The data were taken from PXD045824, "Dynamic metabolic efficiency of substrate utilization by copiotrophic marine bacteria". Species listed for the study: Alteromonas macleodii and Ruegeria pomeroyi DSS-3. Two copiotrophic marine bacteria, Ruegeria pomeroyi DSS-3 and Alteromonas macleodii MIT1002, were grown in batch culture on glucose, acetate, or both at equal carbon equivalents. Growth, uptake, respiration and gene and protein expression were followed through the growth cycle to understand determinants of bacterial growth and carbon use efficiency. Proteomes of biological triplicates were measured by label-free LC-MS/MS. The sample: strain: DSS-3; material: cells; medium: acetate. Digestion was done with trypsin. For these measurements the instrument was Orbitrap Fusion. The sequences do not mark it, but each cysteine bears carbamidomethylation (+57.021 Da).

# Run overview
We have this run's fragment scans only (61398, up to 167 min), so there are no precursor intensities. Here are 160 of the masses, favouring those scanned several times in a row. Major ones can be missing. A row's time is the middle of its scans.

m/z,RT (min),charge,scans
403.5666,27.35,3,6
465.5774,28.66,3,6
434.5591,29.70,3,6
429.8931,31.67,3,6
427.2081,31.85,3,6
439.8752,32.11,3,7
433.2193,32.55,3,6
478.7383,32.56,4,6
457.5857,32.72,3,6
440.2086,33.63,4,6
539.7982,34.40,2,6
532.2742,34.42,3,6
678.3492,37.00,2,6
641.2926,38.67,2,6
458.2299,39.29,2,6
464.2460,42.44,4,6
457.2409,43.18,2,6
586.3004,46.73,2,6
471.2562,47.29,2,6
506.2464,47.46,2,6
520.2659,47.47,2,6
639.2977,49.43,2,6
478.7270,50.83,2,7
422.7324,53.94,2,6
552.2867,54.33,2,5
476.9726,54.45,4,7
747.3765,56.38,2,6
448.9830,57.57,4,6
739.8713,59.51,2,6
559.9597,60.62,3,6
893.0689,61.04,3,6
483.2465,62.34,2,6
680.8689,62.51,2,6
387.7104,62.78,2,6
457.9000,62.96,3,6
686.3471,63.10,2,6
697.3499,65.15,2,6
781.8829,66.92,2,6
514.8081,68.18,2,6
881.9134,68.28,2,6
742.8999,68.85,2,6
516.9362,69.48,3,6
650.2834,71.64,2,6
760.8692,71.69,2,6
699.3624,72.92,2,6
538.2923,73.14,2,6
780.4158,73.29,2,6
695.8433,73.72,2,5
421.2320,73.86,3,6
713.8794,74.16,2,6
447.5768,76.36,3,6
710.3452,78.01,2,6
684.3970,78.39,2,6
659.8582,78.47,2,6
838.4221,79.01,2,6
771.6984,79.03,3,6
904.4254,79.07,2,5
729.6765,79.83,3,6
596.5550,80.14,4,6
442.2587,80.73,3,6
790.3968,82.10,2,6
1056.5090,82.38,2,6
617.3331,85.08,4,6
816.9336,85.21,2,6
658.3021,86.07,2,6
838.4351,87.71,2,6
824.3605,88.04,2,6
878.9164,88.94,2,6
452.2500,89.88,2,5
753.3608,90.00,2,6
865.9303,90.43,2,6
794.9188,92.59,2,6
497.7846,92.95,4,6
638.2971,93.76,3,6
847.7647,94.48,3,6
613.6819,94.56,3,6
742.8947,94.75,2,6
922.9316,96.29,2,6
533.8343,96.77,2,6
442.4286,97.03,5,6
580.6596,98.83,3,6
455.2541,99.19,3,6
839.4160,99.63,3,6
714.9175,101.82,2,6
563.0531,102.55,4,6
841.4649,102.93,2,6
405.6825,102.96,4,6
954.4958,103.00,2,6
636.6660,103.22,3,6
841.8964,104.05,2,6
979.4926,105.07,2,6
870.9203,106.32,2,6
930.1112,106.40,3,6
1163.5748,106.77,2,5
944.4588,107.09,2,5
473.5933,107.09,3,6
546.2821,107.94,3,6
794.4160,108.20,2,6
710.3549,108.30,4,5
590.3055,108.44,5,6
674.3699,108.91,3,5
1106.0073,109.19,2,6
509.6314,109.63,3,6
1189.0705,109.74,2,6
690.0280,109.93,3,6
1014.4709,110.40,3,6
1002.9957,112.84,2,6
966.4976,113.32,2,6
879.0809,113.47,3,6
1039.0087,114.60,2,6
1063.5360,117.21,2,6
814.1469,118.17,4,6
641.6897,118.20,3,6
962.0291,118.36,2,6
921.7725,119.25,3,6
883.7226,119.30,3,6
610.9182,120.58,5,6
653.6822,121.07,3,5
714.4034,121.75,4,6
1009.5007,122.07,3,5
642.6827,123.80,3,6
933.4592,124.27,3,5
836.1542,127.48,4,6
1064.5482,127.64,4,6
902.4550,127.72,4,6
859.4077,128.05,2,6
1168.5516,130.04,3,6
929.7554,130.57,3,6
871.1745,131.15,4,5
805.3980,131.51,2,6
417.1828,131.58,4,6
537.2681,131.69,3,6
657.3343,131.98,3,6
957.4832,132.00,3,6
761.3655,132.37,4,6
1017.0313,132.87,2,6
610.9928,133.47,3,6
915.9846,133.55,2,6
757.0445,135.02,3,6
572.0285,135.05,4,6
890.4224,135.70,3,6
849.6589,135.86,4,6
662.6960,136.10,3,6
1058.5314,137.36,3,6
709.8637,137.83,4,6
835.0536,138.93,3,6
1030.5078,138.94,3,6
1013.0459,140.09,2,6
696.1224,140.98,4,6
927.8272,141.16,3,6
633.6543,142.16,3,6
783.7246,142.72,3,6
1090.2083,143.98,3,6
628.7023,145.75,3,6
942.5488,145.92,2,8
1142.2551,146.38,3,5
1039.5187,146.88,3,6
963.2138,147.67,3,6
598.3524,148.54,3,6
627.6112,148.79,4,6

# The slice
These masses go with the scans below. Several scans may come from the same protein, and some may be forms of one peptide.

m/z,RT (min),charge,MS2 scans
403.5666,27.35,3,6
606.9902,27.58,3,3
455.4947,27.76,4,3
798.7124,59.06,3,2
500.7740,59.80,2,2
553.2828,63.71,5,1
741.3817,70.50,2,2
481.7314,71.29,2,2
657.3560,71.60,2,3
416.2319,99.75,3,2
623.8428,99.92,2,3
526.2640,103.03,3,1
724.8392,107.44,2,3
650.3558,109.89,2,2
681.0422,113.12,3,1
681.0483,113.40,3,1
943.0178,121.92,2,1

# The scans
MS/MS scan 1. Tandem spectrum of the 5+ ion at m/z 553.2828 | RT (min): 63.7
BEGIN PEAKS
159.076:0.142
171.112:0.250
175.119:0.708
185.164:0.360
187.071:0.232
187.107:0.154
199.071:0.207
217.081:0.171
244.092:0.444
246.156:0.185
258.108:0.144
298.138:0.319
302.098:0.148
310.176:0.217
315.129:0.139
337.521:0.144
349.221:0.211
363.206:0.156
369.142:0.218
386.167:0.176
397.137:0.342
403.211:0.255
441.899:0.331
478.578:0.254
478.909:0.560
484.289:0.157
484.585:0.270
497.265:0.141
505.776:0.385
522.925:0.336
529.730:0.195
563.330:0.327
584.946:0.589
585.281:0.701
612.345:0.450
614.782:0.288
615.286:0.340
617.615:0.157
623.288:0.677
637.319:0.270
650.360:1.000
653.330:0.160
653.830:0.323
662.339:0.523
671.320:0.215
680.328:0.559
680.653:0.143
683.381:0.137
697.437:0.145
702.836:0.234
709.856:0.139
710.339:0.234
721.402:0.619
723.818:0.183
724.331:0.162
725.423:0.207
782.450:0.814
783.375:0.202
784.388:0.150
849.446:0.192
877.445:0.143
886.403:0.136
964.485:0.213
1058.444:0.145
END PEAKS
Proposed peptide: VLRDQLGLDGEDQPTDERPARPER - 0.99
From: Pseudouridine synthase (SPO2984, Q5LP66)
Annotated peaks: 782.45: b7, 175.12: y1, 585.28: y15^3 M+1, 623.29: y16^3, 584.95: y15^3, 662.34: y11^2, 612.35: b5, 185.16: a2, 522.93: y13^3, 441.90: y11^3, 653.83: y11-17^2, 484.59: y12^3, 725.42: b6, 653.33: y11-18^2, 484.29: b4, 363.21: y6^2, 302.10: DGE internal, 697.44: a6, 337.52: y8^3
Probable second peptide in the scan: AADQASGFLAR, 2+, precursor 553.78. Ions: 246.16: y2, 258.11: b3, 386.17: b4, 563.33: y5, 650.36: y6, 721.40: y7, 964.49: y9

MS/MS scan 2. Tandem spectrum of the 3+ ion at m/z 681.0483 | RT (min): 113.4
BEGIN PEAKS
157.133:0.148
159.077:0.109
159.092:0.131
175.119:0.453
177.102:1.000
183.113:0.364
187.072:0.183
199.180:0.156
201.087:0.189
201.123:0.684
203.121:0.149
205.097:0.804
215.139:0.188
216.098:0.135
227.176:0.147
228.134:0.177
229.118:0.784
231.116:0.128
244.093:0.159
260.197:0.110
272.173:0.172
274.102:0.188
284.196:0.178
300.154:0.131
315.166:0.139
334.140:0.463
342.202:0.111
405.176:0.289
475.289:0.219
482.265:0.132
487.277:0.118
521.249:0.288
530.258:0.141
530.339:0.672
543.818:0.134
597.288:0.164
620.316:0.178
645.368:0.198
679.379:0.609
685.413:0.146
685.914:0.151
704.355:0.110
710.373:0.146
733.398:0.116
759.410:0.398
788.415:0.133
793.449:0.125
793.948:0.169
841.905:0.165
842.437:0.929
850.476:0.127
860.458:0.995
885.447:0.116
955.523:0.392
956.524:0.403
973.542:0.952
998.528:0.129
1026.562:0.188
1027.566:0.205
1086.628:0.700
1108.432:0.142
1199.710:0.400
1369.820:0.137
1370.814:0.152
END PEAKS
Proposed peptide: LDLNSEGLLLLTNDGAVKR - 0.99
From: Pseudouridine synthase (SPO2984, Q5LP66)
Annotated peaks: 860.46: y8, 973.54: y9, 229.12: b2, 1086.63: y10, 201.12: a2, 530.34: y5, 175.12: y1, 956.52: y9-17, 1199.71: y11, 759.41: y7, 645.37: y6, 274.10: SEG internal, 215.14: LT internal, 187.07: EG internal, 284.20: GLL internal, 228.13: LN internal, 793.95: y15^2 M+1, 244.09: DGA internal, 199.18: LL-28 internal, 1370.81: y13 M+1, 685.91: y13^2 M+1, 227.18: LL internal, 685.41: y13^2, 315.17: LNS internal, 1369.82: y13, 216.10: TN internal, 543.82: y10^2, 300.15: EGL internal, 850.48: y16^2, 793.45: y15^2, 487.28: y9^2, 342.20: b3, 159.08: EG-28 internal

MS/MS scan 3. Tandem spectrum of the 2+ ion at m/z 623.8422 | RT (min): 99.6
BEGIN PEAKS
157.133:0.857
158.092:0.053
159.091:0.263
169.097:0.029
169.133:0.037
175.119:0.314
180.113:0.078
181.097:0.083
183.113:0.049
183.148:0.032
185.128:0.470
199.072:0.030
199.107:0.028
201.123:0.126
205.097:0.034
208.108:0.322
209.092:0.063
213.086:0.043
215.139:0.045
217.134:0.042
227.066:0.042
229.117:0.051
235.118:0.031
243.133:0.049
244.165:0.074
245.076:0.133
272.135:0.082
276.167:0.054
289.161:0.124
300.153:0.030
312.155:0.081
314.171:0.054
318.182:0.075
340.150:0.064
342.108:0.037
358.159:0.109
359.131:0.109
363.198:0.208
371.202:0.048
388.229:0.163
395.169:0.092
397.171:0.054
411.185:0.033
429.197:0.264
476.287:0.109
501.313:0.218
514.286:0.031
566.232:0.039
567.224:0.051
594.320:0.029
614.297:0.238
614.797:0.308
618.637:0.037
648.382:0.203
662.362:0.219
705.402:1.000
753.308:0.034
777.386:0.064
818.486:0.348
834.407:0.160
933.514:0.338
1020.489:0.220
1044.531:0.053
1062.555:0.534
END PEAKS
Proposed peptide: AIEDIGFIVNR - 0.99
From: Pseudouridine synthase (SPO2984, Q5LP66)
Annotated peaks: 705.40: y6, 157.13: a2, 1062.56: y9, 185.13: b2, 818.49: y7, 933.51: y8, 175.12: y1, 429.20: b4, 501.31: y4, 648.38: y5, 388.23: y3, 245.08: ED internal, 201.12: DI-28 internal, 289.16: y2, 358.16: IED internal, 272.14: y2-17, 318.18: IGF internal, 340.15: IED-18 internal, 314.17: b3, 158.09: y1-17, 229.12: DI internal, 243.13: IE internal, 371.20: y3-17, 215.14: IE-28 internal, 227.07: ED-18 internal, 205.10: GF internal, 411.19: b4-18

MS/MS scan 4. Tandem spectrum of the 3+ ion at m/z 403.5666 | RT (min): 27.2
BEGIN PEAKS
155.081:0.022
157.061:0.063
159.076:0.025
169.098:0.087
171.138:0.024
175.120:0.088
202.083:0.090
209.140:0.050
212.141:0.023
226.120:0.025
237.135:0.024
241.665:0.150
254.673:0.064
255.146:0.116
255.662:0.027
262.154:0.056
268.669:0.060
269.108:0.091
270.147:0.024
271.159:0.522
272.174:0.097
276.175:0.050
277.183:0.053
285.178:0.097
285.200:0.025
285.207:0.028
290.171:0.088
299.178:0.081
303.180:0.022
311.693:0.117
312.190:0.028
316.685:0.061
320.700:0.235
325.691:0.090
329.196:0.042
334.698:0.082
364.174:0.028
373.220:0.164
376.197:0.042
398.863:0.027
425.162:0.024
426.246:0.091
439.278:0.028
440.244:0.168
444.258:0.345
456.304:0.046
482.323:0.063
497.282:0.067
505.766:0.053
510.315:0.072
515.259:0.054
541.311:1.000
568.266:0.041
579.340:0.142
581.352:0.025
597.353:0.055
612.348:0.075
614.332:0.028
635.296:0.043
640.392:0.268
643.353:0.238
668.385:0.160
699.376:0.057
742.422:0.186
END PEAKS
Proposed peptide: RKPGASAPATPR - 0.99
From: Pseudouridine synthase (SPO2984, Q5LP66)
Annotated peaks: 541.31: y5, 271.16: y5^2, 444.26: y4, 640.39: a7, 373.22: y3, 668.39: b7, 579.34: b6-18, 255.15: y2-17, 272.17: y2, 426.25: y4-18, 325.69: b7-18^2, 175.12: y1, 290.17: b6-18^2, 169.10: AP internal, 334.70: b7^2, 299.18: b6^2, 612.35: y6, 510.32: b5, 482.32: a5, 699.38: y7, 262.15: y5-18^2, 597.35: b6, 439.28: b4, 255.66: b5^2, 285.20: b2, 226.12: PGA internal, 159.08: AS internal, 270.15: PAT internal, 155.08: PG internal

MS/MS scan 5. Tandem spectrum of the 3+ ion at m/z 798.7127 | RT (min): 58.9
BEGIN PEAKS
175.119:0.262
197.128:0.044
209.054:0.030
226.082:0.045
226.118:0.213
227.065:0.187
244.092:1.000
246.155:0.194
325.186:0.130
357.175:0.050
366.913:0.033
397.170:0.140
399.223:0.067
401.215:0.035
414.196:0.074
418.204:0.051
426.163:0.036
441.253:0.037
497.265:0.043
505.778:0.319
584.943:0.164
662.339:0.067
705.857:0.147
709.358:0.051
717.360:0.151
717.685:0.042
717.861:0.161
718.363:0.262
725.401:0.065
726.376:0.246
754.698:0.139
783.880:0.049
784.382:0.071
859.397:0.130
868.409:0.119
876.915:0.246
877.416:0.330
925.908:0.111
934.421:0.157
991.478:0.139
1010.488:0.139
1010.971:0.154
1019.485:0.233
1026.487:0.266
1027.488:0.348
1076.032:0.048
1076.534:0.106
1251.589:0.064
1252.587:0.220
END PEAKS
Relative to scan 1, the neutral mass is about 368.26 Da lighter. The peaks in common include scan 1's y1 and y11^2. Shifted by that mass: that scan's b7 to 414.20 (b4 here).
Proposed peptide: DQLGLDGEDQPTDERPARPER - 0.99
From: Pseudouridine synthase (SPO2984, Q5LP66)
Annotated peaks: 244.09: b2, 877.42: y15^2 M+1, 505.78: y8^2, 718.36: y12-17^2 M+1, 175.12: y1, 726.38: y12^2, 876.92: y15^2, 1019.49: y18^2, 226.12: QP internal, 227.07: b2-17, 717.86: y12-17^2, 934.42: y16^2, 1010.97: y18-17^2, 717.36: y12-18^2, 397.17: b4-17, 1010.49: y18-18^2, 868.41: y15-17^2, 925.91: y16-17^2, 1076.53: y19^2 M+1, 414.20: b4, 784.38: y13^2 M+1, 662.34: y11^2, 399.22: LGLD internal, 725.40: y6, 357.18: b3, 783.88: y13^2, 1076.03: y19^2, 226.08: b2-18, 497.27: y8-17^2, 717.69: y19^3, 441.25: y7^2, 401.22: y3

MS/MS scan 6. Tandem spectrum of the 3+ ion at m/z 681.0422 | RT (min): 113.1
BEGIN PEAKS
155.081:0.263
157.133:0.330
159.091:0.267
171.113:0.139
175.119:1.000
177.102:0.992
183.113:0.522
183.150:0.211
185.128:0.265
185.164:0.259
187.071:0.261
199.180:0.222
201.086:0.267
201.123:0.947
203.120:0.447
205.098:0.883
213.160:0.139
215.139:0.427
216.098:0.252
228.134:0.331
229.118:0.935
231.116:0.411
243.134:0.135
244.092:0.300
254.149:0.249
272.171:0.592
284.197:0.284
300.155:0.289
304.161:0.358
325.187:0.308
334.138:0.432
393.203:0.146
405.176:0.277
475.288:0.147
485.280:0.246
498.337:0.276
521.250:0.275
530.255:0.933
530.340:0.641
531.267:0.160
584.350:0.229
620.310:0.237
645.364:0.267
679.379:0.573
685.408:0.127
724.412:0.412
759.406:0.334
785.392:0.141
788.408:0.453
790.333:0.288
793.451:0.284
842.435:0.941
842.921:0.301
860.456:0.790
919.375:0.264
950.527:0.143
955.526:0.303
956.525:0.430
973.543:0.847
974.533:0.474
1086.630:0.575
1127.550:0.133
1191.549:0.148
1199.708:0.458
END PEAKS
Same precursor as scan 2 and at about the same time. Recurring here: scan 2's y6, y7, y8, y9, y10, y11, y13^2 and y15^2.
Proposed peptide: LDLNSEGLLLLTNDGAVKR - 0.90
From: Pseudouridine synthase (SPO2984, Q5LP66)
Annotated peaks: 175.12: y1, 201.12: a2, 842.44: b8, 229.12: b2, 973.54: y9, 860.46: y8, 530.34: y5, 1086.63: y10, 1199.71: y11, 956.53: y9-17, 759.41: y7, 228.13: GAV internal, 955.53: b9, 244.09: DGA internal, 300.16: EGL internal, 284.20: GLL internal, 793.45: y15^2, 645.36: y6, 685.41: y13^2

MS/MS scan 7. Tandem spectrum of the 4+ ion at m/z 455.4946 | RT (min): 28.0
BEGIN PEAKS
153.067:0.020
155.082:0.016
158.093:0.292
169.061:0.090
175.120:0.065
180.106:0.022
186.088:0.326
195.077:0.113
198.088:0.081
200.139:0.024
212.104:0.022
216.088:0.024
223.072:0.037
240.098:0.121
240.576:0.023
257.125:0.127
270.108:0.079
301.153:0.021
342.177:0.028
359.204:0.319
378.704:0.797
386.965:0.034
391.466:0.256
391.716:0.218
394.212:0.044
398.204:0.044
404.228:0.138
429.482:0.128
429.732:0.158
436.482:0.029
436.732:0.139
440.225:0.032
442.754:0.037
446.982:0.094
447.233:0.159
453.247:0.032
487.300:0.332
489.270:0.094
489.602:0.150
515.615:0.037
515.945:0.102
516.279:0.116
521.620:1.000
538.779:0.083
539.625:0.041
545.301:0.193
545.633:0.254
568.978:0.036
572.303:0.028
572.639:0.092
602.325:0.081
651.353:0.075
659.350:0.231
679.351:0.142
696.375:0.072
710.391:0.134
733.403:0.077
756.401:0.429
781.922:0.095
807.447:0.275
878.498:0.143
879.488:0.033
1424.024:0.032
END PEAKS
Proposed peptide: NAAPGERPAAKPGDKPSR - 0.99
From: Pseudouridine synthase (SPO2984, Q5LP66)
Annotated peaks: 521.62: y15^3, 378.70: y7^2, 756.40: y7, 487.30: y4, 186.09: b2, 359.20: y3, 158.09: a2, 391.47: y15^4, 545.63: y16^3 M+1, 659.35: y6, 391.72: y15^4 M+1, 545.30: y16^3, 489.60: y14^3 M+1, 257.13: b3, 240.10: b3-17, 781.92: y15^2, 489.27: y14^3, 169.06: b2-17, 602.33: y5, 270.11: PGD internal, 733.40: y14^2, 696.38: y13-17^2, 175.12: y1, 398.20: KPGD internal, 442.75: y8^2, 568.98: y17^3, 440.23: PGER internal, 342.18: y3-17, 572.30: b12-17^2, 200.14: AK internal, 180.11: y3^2, 301.15: GDK internal, 155.08: PG internal

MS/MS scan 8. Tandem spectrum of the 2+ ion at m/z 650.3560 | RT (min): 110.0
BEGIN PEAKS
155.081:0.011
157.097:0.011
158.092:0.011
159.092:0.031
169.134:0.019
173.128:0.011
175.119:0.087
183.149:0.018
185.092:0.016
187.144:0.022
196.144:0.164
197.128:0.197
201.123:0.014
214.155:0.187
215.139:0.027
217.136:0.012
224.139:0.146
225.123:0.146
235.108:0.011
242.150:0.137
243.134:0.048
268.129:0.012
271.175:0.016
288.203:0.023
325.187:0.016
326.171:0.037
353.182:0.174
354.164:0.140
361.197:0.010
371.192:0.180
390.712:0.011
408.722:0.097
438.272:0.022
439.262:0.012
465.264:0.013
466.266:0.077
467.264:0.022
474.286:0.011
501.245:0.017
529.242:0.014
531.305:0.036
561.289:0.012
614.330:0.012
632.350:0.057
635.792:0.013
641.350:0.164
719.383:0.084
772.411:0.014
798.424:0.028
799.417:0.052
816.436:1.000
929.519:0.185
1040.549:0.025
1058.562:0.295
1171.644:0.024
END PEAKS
Proposed peptide: QLELPSTGWLR - 0.99
From: Pseudouridine synthase (SPO2984, Q5LP66)
Annotated peaks: 816.44: y7, 1058.56: y9, 214.16: a2, 929.52: y8, 371.19: b3, 353.18: b3-18, 641.35: parent-18^2, 224.14: b2-18, 225.12: b2-17, 354.16: b3-17, 242.15: b2, 408.72: y7^2, 175.12: y1, 719.38: y6, 466.27: b4-18, 632.35: y5, 799.42: y7-17, 243.13: LE internal, 531.31: y4, 159.09: Imm-W, 798.42: y7-18, 215.14: LE-28 internal, 1040.55: y9-18, 1171.64: y10, 288.20: y2, 271.18: y2-17, 185.09: PS internal, 529.24: PSTGW internal, 465.26: y8^2, 474.29: y3, 157.10: PS-28 internal, 158.09: y1-17

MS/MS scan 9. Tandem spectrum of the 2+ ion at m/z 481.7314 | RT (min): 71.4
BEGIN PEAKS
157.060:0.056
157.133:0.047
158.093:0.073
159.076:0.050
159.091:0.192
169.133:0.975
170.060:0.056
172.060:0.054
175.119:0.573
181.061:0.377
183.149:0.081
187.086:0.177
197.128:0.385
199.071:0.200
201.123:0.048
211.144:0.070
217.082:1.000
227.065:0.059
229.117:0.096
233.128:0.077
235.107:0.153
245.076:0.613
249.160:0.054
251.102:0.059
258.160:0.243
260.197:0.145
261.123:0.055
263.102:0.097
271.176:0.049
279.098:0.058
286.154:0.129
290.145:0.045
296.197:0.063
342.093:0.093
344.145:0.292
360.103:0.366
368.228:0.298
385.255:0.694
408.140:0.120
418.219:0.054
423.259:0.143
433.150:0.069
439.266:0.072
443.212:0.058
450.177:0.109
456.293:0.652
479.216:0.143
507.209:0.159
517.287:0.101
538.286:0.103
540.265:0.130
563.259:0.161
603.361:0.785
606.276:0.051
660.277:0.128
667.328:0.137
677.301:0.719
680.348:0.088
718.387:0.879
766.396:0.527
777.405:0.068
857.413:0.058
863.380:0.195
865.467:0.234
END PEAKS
Proposed peptide: DEDFAPLR - 0.99
From: Pseudouridine synthase (SPO2984, Q5LP66)
Annotated peaks: 217.08: a2, 718.39: y6, 603.36: y5, 385.26: y3, 456.29: y4, 245.08: b2, 175.12: y1, 360.10: b3, 368.23: y3-17, 235.11: DF-28 internal, 263.10: DF internal, 342.09: b3-18, 183.15: PL-28 internal, 158.09: y1-17, 439.27: y4-17, 211.14: PL internal, 227.07: b2-18, 271.18: y2-17

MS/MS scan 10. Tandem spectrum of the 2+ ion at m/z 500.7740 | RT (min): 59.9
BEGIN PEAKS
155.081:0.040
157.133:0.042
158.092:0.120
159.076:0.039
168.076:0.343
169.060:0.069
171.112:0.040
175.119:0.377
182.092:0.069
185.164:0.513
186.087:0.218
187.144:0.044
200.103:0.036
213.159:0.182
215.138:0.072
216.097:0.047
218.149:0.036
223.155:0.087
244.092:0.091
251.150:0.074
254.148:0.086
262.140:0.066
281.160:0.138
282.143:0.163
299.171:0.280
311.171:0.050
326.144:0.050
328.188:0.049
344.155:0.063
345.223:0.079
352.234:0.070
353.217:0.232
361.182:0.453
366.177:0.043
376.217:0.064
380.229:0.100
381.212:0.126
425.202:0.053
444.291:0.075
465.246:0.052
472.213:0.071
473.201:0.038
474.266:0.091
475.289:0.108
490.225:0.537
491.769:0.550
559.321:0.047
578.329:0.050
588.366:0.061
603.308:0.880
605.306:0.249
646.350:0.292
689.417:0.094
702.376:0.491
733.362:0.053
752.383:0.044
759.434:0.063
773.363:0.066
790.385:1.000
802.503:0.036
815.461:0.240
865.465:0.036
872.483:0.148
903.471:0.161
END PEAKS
Proposed peptide: QGLVIEGER - 0.99
From: Pseudouridine synthase (SPO2984, Q5LP66)
Annotated peaks: 603.31: y5, 491.77: parent-18^2, 490.23: y4, 185.16: LV-28 internal, 702.38: y6, 361.18: y3, 175.12: y1, 168.08: b2-18, 299.17: b3, 815.46: y7, 186.09: b2, 213.16: LV internal, 282.14: b3-17, 872.48: y8, 281.16: b3-18, 381.21: b4-17, 158.09: a2, 380.23: b4-18, 472.21: y4-18, 169.06: b2-17, 344.16: y3-17, 171.11: GL internal, 473.20: y4-17
Probable second peptide in the scan: QAITIVGTAK, 2+, precursor 501.30. Ions: 200.10: b2, 218.15: y2, 376.22: y4, 475.29: y5, 588.37: y6, 689.42: y7, 802.50: y8

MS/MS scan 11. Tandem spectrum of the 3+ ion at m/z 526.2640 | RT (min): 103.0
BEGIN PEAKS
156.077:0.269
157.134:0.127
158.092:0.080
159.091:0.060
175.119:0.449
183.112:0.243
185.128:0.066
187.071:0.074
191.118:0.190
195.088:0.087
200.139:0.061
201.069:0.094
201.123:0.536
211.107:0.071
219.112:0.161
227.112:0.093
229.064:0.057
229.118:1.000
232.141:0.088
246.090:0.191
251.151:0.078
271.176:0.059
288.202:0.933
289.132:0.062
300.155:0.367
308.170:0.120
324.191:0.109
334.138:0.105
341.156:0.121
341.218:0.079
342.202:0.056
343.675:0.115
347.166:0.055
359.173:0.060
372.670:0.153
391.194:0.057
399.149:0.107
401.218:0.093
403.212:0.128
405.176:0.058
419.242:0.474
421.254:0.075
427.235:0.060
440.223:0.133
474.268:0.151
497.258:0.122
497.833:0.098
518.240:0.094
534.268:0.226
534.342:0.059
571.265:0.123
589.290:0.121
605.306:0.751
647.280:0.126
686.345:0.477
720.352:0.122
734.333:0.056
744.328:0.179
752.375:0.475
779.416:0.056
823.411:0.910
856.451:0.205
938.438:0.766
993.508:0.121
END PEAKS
Proposed peptide: KTIFDDLPEDMPR - 0.90
From: Pseudouridine synthase (SPO2984, Q5LP66)
Annotated peaks: 175.12: y1, 744.33: y6, 372.67: y6^2, 403.21: y3, 647.28: y5, 720.35: b6, 518.24: y4, 158.09: y1-17
Probable second peptide in the scan: MNLLLHGIPDADIR, 3+, precursor 526.62. Ions: 246.09: b2, 288.20: y2, 359.17: b3, 474.27: y4, 589.29: y5, 686.35: y6, 779.42: b7, 856.45: y8, 993.51: y9

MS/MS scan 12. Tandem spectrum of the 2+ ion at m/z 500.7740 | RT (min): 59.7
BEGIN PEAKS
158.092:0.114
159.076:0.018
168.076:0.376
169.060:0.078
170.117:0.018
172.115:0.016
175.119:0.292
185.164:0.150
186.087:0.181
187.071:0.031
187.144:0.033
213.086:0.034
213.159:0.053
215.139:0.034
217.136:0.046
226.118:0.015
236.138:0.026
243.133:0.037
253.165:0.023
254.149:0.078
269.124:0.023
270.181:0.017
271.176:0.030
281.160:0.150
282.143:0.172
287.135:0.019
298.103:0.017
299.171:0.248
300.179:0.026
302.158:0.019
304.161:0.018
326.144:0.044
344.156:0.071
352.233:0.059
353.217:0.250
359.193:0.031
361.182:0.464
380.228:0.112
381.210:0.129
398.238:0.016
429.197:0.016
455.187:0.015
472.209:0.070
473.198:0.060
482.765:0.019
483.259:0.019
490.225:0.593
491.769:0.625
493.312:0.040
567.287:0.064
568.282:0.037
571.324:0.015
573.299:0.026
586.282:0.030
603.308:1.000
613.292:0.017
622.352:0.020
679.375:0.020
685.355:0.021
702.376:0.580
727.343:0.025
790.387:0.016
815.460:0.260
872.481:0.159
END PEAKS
The same precursor as scan 10 and at about the same time. The peaks in common include scan 10's b3, y1, y3, y4, y5, y6, y7 and y8.
Proposed peptide: QGLVIEGER - 0.99
From: Pseudouridine synthase (SPO2984, Q5LP66)
Annotated peaks: 603.31: y5, 491.77: parent-18^2, 490.23: y4, 702.38: y6, 361.18: y3, 168.08: b2-18, 175.12: y1, 815.46: y7, 299.17: b3, 186.09: b2, 282.14: b3-17, 872.48: y8, 185.16: LV-28 internal, 281.16: b3-18, 381.21: b4-17, 158.09: a2, 380.23: b4-18, 169.06: b2-17, 344.16: y3-17, 472.21: y4-18, 473.20: y4-17, 213.16: LV internal, 493.31: b5-18, 243.13: IE internal, 215.14: IE-28 internal, 187.07: EG internal, 271.18: a3, 586.28: y5-17, 685.36: y6-17, 622.35: b6-18, 679.38: b7-18, 302.16: y5^2, 287.14: y2-17, 159.08: EG-28 internal, 304.16: y2, 270.18: GLV internal, 398.24: b4, 429.20: IEGE internal

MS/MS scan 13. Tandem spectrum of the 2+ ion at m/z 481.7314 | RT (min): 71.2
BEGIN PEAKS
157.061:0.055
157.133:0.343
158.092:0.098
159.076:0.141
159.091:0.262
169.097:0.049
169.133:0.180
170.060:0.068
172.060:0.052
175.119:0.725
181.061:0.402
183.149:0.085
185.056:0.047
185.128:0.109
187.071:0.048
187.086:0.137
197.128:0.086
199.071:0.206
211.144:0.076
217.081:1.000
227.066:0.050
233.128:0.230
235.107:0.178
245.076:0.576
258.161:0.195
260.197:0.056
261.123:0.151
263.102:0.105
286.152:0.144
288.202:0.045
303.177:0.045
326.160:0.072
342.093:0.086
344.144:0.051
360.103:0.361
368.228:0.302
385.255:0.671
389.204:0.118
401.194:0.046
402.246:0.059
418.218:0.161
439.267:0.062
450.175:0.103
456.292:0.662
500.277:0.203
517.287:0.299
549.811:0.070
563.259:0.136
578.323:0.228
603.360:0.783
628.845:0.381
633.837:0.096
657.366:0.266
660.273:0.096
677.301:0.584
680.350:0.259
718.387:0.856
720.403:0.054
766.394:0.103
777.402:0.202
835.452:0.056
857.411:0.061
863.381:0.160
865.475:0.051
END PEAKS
Same precursor as scan 9 and at about the same time. The peaks in common include scan 9's b2, b3, y1, y3, y4, y5 and y6.
Proposed peptide: DEDFAPLR - 0.99
From: Pseudouridine synthase (SPO2984, Q5LP66)
Annotated peaks: 217.08: a2, 718.39: y6, 603.36: y5, 175.12: y1, 385.26: y3, 456.29: y4, 245.08: b2, 360.10: b3, 368.23: y3-17, 235.11: DF-28 internal, 263.10: DF internal, 158.09: y1-17, 342.09: b3-18, 183.15: PL-28 internal, 211.14: PL internal, 439.27: y4-17, 227.07: b2-18, 169.10: AP internal, 288.20: y2

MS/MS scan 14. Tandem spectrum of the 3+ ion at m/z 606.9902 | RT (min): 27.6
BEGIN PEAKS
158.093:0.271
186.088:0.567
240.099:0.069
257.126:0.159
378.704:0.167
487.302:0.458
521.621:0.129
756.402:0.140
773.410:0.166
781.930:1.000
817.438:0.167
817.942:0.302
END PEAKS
The same neutral mass as scan 7, in a different charge state and at about the same time. The peaks in common include scan 7's b2, b3, y4, y7, y7^2, y15^2 and y15^3.
Proposed peptide: NAAPGERPAAKPGDKPSR - 0.60
From: Pseudouridine synthase (SPO2984, Q5LP66), if the peptide is right
Annotated peaks: 781.93: y15^2, 186.09: b2, 487.30: y4, 817.94: y16^2 M+1, 158.09: a2, 378.70: y7^2, 817.44: y16^2, 773.41: y15-17^2, 257.13: b3, 756.40: y7, 521.62: y15^3, 240.10: b3-17

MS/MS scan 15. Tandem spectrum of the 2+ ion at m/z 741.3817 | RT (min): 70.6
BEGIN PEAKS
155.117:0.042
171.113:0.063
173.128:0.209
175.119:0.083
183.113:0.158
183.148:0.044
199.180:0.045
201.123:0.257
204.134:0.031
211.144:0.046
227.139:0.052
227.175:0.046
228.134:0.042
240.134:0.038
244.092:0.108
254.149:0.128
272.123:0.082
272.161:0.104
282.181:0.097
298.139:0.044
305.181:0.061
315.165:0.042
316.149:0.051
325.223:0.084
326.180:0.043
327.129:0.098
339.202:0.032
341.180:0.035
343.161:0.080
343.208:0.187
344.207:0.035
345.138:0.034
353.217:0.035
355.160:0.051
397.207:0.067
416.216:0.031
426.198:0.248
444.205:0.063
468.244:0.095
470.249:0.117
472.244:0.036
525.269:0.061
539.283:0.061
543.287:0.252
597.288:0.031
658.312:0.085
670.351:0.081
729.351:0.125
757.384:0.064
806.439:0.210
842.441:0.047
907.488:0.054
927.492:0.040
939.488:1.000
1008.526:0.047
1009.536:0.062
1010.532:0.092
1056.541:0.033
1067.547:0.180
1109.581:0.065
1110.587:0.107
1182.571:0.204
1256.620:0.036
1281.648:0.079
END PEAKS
Proposed peptide: VTVDGAPLADAEPAR - 0.99
From: Pseudouridine synthase (SPO2984, Q5LP66)
Annotated peaks: 939.49: b10, 201.12: b2, 543.29: b6, 806.44: b9-18, 173.13: a2, 1182.57: y12, 343.21: y3, 1067.55: y11, 183.11: b2-18, 729.35: y7, 470.25: y9^2, 244.09: DGA internal, 282.18: b3-18, 1010.53: b11, 658.31: y6, 175.12: y1, 272.12: VDG internal, 343.16: VDGA internal, 1281.65: y13, 397.21: b4-18, 525.27: b6-18, 316.15: TVD internal, 842.44: y8, 211.14: PL internal, 298.14: AEP internal, 183.15: PL-28 internal, 326.18: y3-17, 472.24: b5, 353.22: APLA internal, 339.20: GAPL internal, 597.29: PLADAE internal
Probable second peptide in the scan: IGTVTTTPGIAYTGK, 2+, precursor 740.40. Ions: 171.11: b2, 204.13: y2, 272.16: b3, 305.18: y3, 468.24: y4, 539.28: y5, 907.49: y9, 1109.58: y11

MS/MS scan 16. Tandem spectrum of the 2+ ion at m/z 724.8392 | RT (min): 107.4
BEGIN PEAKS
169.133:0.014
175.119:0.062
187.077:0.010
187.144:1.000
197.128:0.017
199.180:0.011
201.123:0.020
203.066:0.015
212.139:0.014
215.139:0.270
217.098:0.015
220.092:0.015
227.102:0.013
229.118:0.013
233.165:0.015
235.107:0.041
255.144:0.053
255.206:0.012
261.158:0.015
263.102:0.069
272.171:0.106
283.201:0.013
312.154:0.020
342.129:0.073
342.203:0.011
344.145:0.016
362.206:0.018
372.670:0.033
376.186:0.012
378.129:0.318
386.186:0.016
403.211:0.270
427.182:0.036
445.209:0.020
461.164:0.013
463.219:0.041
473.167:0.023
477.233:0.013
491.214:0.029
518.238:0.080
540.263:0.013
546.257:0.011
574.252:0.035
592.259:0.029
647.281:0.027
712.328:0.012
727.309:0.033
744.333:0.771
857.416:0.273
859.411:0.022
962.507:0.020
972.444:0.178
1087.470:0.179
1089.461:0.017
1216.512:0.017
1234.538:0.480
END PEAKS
Against scan 11, the neutral mass is about 128.11 Da lighter. Shared peaks include that scan's y1, y3, y4, y5, y6 and y6^2. Moved by the same mass: scan 11's b6 to 592.26 (b5 here).
Proposed peptide: TIFDDLPEDMPR - 0.99
From: Pseudouridine synthase (SPO2984, Q5LP66)
Annotated peaks: 187.14: a2, 744.33: y6, 1234.54: y10, 378.13: FDD internal, 857.42: y7, 215.14: b2, 403.21: y3, 1087.47: y9, 972.44: y8, 272.17: y2, 518.24: y4, 342.13: PED internal, 263.10: FD internal, 175.12: y1, 255.14: y2-17, 235.11: FD-28 internal, 574.25: b5-18, 727.31: y6-17, 372.67: y6^2, 491.21: IFDD internal, 592.26: b5, 647.28: y5, 473.17: PEDM internal, 201.12: DL-28 internal, 362.21: b3, 197.13: b2-18, 344.15: DDL internal, 386.19: y3-17, 261.16: IF internal, 233.17: IF-28 internal, 227.10: PE internal, 229.12: DL internal, 477.23: b4, 376.19: IFD internal

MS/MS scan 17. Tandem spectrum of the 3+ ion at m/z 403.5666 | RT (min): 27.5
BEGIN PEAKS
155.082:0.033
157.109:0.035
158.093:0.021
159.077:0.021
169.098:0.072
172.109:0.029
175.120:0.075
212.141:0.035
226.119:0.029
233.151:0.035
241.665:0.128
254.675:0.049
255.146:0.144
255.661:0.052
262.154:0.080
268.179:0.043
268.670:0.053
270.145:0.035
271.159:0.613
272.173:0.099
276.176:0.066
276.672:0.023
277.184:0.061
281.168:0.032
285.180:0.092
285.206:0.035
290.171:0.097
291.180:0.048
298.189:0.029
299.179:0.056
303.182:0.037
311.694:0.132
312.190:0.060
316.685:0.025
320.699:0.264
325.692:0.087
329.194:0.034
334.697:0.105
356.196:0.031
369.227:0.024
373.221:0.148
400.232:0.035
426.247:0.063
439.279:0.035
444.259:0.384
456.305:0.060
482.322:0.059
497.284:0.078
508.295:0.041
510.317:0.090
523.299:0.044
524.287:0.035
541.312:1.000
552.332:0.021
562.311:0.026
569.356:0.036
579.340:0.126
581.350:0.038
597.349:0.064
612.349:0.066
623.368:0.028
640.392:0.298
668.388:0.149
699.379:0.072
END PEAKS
Same precursor as scan 4 and at about the same time. Shared peaks include scan 4's y1, y2, y3, y4, y5, y5^2, y6 and y7.
Proposed peptide: RKPGASAPATPR - 0.99
From: Pseudouridine synthase (SPO2984, Q5LP66)
Annotated peaks: 541.31: y5, 271.16: y5^2, 444.26: y4, 640.39: a7, 668.39: b7, 373.22: y3, 255.15: y2-17, 579.34: b6-18, 334.70: b7^2, 272.17: y2, 290.17: b6-18^2, 510.32: b5, 325.69: b7-18^2, 262.15: y5-18^2, 175.12: y1, 169.10: AP internal, 699.38: y7, 612.35: y6, 597.35: b6, 426.25: y4-18, 482.32: a5, 299.18: b6^2, 255.66: b5^2, 523.30: y5-18, 268.18: b2-17, 569.36: a6, 157.11: y1-18, 439.28: b4, 285.21: b2, 270.15: PAT internal, 524.29: y5-17, 155.08: PG internal, 356.20: y3-17, 226.12: PGA internal, 158.09: y1-17, 159.08: AS internal

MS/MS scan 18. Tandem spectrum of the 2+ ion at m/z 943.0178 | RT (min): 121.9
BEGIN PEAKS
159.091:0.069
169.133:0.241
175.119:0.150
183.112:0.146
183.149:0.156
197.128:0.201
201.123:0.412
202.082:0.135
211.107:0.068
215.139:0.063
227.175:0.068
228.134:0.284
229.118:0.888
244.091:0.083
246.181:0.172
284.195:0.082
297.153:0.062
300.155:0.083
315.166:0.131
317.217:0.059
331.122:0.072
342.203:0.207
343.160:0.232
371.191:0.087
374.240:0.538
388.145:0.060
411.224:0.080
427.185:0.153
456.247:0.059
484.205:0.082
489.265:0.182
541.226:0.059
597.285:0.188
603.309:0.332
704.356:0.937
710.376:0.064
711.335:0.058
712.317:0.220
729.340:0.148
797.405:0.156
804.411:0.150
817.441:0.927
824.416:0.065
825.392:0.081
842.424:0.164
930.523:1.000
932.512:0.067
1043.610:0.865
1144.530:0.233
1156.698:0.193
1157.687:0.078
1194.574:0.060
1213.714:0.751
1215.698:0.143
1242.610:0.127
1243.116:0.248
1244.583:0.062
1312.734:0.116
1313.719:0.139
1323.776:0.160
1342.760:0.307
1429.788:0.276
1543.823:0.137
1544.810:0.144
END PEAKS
Compared with scan 6, the neutral mass is about 156.08 Da lighter. Recurring here: that scan's b2 and b8. Moved by the same mass: that scan's y7 to 603.31 (y6 here), y8 to 704.36 (y7 here), y9 to 817.44 (y8 here), y11 to 1043.61 (y10 here).
Proposed peptide: LDLNSEGLLLLTNDGAVK - 0.99
From: Pseudouridine synthase (SPO2984, Q5LP66)
Annotated peaks: 930.52: y9, 704.36: y7, 817.44: y8, 229.12: b2, 1043.61: y10, 1213.71: y12, 374.24: y4, 201.12: a2, 603.31: y6, 1342.76: y13, 228.13: LN internal, 1429.79: y14, 343.16: DLN internal, 712.32: b7-17, 342.20: b3, 197.13: LT-18 internal, 1156.70: y11, 489.27: y5, 246.18: y2, 842.42: b8, 729.34: b7, 1543.82: y15, 202.08: NS internal, 315.17: LNS internal, 244.09: DGA internal, 300.16: EGL internal, 284.20: GLL internal, 825.39: b8-17, 331.12: NSE internal, 227.18: LL internal, 211.11: b2-18, 824.42: b8-18, 215.14: LT internal, 297.15: LNS-18 internal, 388.15: NSEG internal, 456.25: b4, 317.22: y3, 711.34: b7-18

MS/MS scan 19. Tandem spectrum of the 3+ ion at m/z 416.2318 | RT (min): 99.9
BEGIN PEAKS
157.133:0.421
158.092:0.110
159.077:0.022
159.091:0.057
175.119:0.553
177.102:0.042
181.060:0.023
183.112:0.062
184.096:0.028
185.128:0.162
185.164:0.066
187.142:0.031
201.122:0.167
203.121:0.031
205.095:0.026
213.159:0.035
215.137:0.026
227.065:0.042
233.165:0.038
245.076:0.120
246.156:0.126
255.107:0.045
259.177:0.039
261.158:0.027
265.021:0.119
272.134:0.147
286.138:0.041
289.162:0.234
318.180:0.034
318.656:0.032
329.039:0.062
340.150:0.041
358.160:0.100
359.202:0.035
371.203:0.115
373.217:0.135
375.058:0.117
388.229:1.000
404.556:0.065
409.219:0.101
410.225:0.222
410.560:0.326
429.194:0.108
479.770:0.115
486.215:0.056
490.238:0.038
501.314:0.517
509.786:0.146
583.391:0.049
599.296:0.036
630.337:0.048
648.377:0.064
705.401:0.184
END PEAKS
Same neutral mass as scan 3, at another charge and at about the same time. Shared peaks include scan 3's b2, b4, y1, y2, y3, y4, y5 and y6.
Proposed peptide: AIEDIGFIVNR - 0.99
From: Pseudouridine synthase (SPO2984, Q5LP66)
Annotated peaks: 388.23: y3, 175.12: y1, 501.31: y4, 157.13: a2, 410.56: parent-17^3, 289.16: y2, 410.23: parent-18^3, 705.40: y6, 185.13: b2, 272.13: y2-17, 245.08: ED internal, 371.20: y3-17, 158.09: y1-17, 429.19: b4, 358.16: IED internal, 185.16: IV-28 internal, 648.38: y5, 227.07: ED-18 internal, 177.10: GF-28 internal, 286.14: DIG internal, 340.15: IED-18 internal, 233.17: FI-28 internal, 599.30: b6, 213.16: IV internal, 318.18: IGF internal, 261.16: FI internal, 205.10: GF internal

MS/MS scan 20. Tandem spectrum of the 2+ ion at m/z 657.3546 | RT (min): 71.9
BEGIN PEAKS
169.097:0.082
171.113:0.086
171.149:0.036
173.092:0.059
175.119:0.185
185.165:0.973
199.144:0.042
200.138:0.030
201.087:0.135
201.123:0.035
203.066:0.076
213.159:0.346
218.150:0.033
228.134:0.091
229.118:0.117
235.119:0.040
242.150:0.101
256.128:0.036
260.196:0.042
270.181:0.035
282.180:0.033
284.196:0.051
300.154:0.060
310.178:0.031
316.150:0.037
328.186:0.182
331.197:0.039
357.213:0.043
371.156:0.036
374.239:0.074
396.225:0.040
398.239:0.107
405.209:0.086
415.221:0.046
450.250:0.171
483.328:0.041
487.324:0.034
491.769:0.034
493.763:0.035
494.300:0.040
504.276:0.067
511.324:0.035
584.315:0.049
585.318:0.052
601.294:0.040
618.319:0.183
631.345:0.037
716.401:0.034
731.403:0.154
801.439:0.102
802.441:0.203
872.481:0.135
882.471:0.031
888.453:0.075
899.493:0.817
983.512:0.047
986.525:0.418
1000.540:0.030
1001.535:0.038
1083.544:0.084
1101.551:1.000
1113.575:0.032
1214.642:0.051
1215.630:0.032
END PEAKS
Proposed peptide: VIDSPALNVTER - 0.99
From: Pseudouridine synthase (SPO2984, Q5LP66)
Annotated peaks: 1101.55: y10, 185.17: a2, 899.49: y8, 986.53: y9, 213.16: b2, 802.44: y7, 175.12: y1, 618.32: y5, 328.19: b3, 450.25: y8^2, 731.40: y6, 229.12: ID internal, 398.24: ALNV internal, 228.13: LN internal, 405.21: y3, 1083.54: y10-18, 169.10: PA internal, 203.07: DS internal, 504.28: y4, 1214.64: y11, 415.22: b4, 396.23: PALN internal, 601.29: y5-17, 316.15: IDS internal, 371.16: DSPA internal, 256.13: SPA internal, 201.12: VT internal, 493.76: y9^2, 282.18: PAL internal, 882.47: y8-17, 310.18: b3-18, 200.14: LN-28 internal
Probable second peptide in the scan: VAAALGDAGVSINR, 2+, precursor 657.36. Ions: 171.11: b2, 242.15: b3, 716.40: y7, 888.45: y9, 1001.54: y10

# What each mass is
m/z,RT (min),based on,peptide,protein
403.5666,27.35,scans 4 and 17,RKPGASAPATPR,Pseudouridine synthase (Q5LP66)
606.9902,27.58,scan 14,NAAPGERPAAKPGDKPSR (uncertain),"Pseudouridine synthase (Q5LP66), if the peptide is right"
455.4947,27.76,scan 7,NAAPGERPAAKPGDKPSR,Pseudouridine synthase (Q5LP66)
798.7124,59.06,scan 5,DQLGLDGEDQPTDERPARPER,Pseudouridine synthase (Q5LP66)
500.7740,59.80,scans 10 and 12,QGLVIEGER,Pseudouridine synthase (Q5LP66)
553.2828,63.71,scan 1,VLRDQLGLDGEDQPTDERPARPER,Pseudouridine synthase (Q5LP66)
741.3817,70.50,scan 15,VTVDGAPLADAEPAR,Pseudouridine synthase (Q5LP66)
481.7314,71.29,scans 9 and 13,DEDFAPLR,Pseudouridine synthase (Q5LP66)
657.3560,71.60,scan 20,VIDSPALNVTER,Pseudouridine synthase (Q5LP66)
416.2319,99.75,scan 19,AIEDIGFIVNR,Pseudouridine synthase (Q5LP66)
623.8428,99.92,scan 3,AIEDIGFIVNR,Pseudouridine synthase (Q5LP66)
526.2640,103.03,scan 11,KTIFDDLPEDMPR,Pseudouridine synthase (Q5LP66)
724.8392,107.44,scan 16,TIFDDLPEDMPR,Pseudouridine synthase (Q5LP66)
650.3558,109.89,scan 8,QLELPSTGWLR,Pseudouridine synthase (Q5LP66)
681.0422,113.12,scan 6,LDLNSEGLLLLTNDGAVKR,Pseudouridine synthase (Q5LP66)
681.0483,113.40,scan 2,LDLNSEGLLLLTNDGAVKR,Pseudouridine synthase (Q5LP66)
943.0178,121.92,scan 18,LDLNSEGLLLLTNDGAVK,Pseudouridine synthase (Q5LP66)

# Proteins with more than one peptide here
- Scans 1, 2, 3, 4, 5, 6, 7, 8, 9, 10, 11, 12, 13, 15, 16, 17, 18, 19 and 20: 14 peptides of Pseudouridine synthase (SPO2984, Q5LP66). These scans cover residues 41-52, 55-69, 90-102, 109-138, 150-166, 199-209, 235-258, 260-271 and 361-378 of its 387 residues. Scan 14 may belong here too.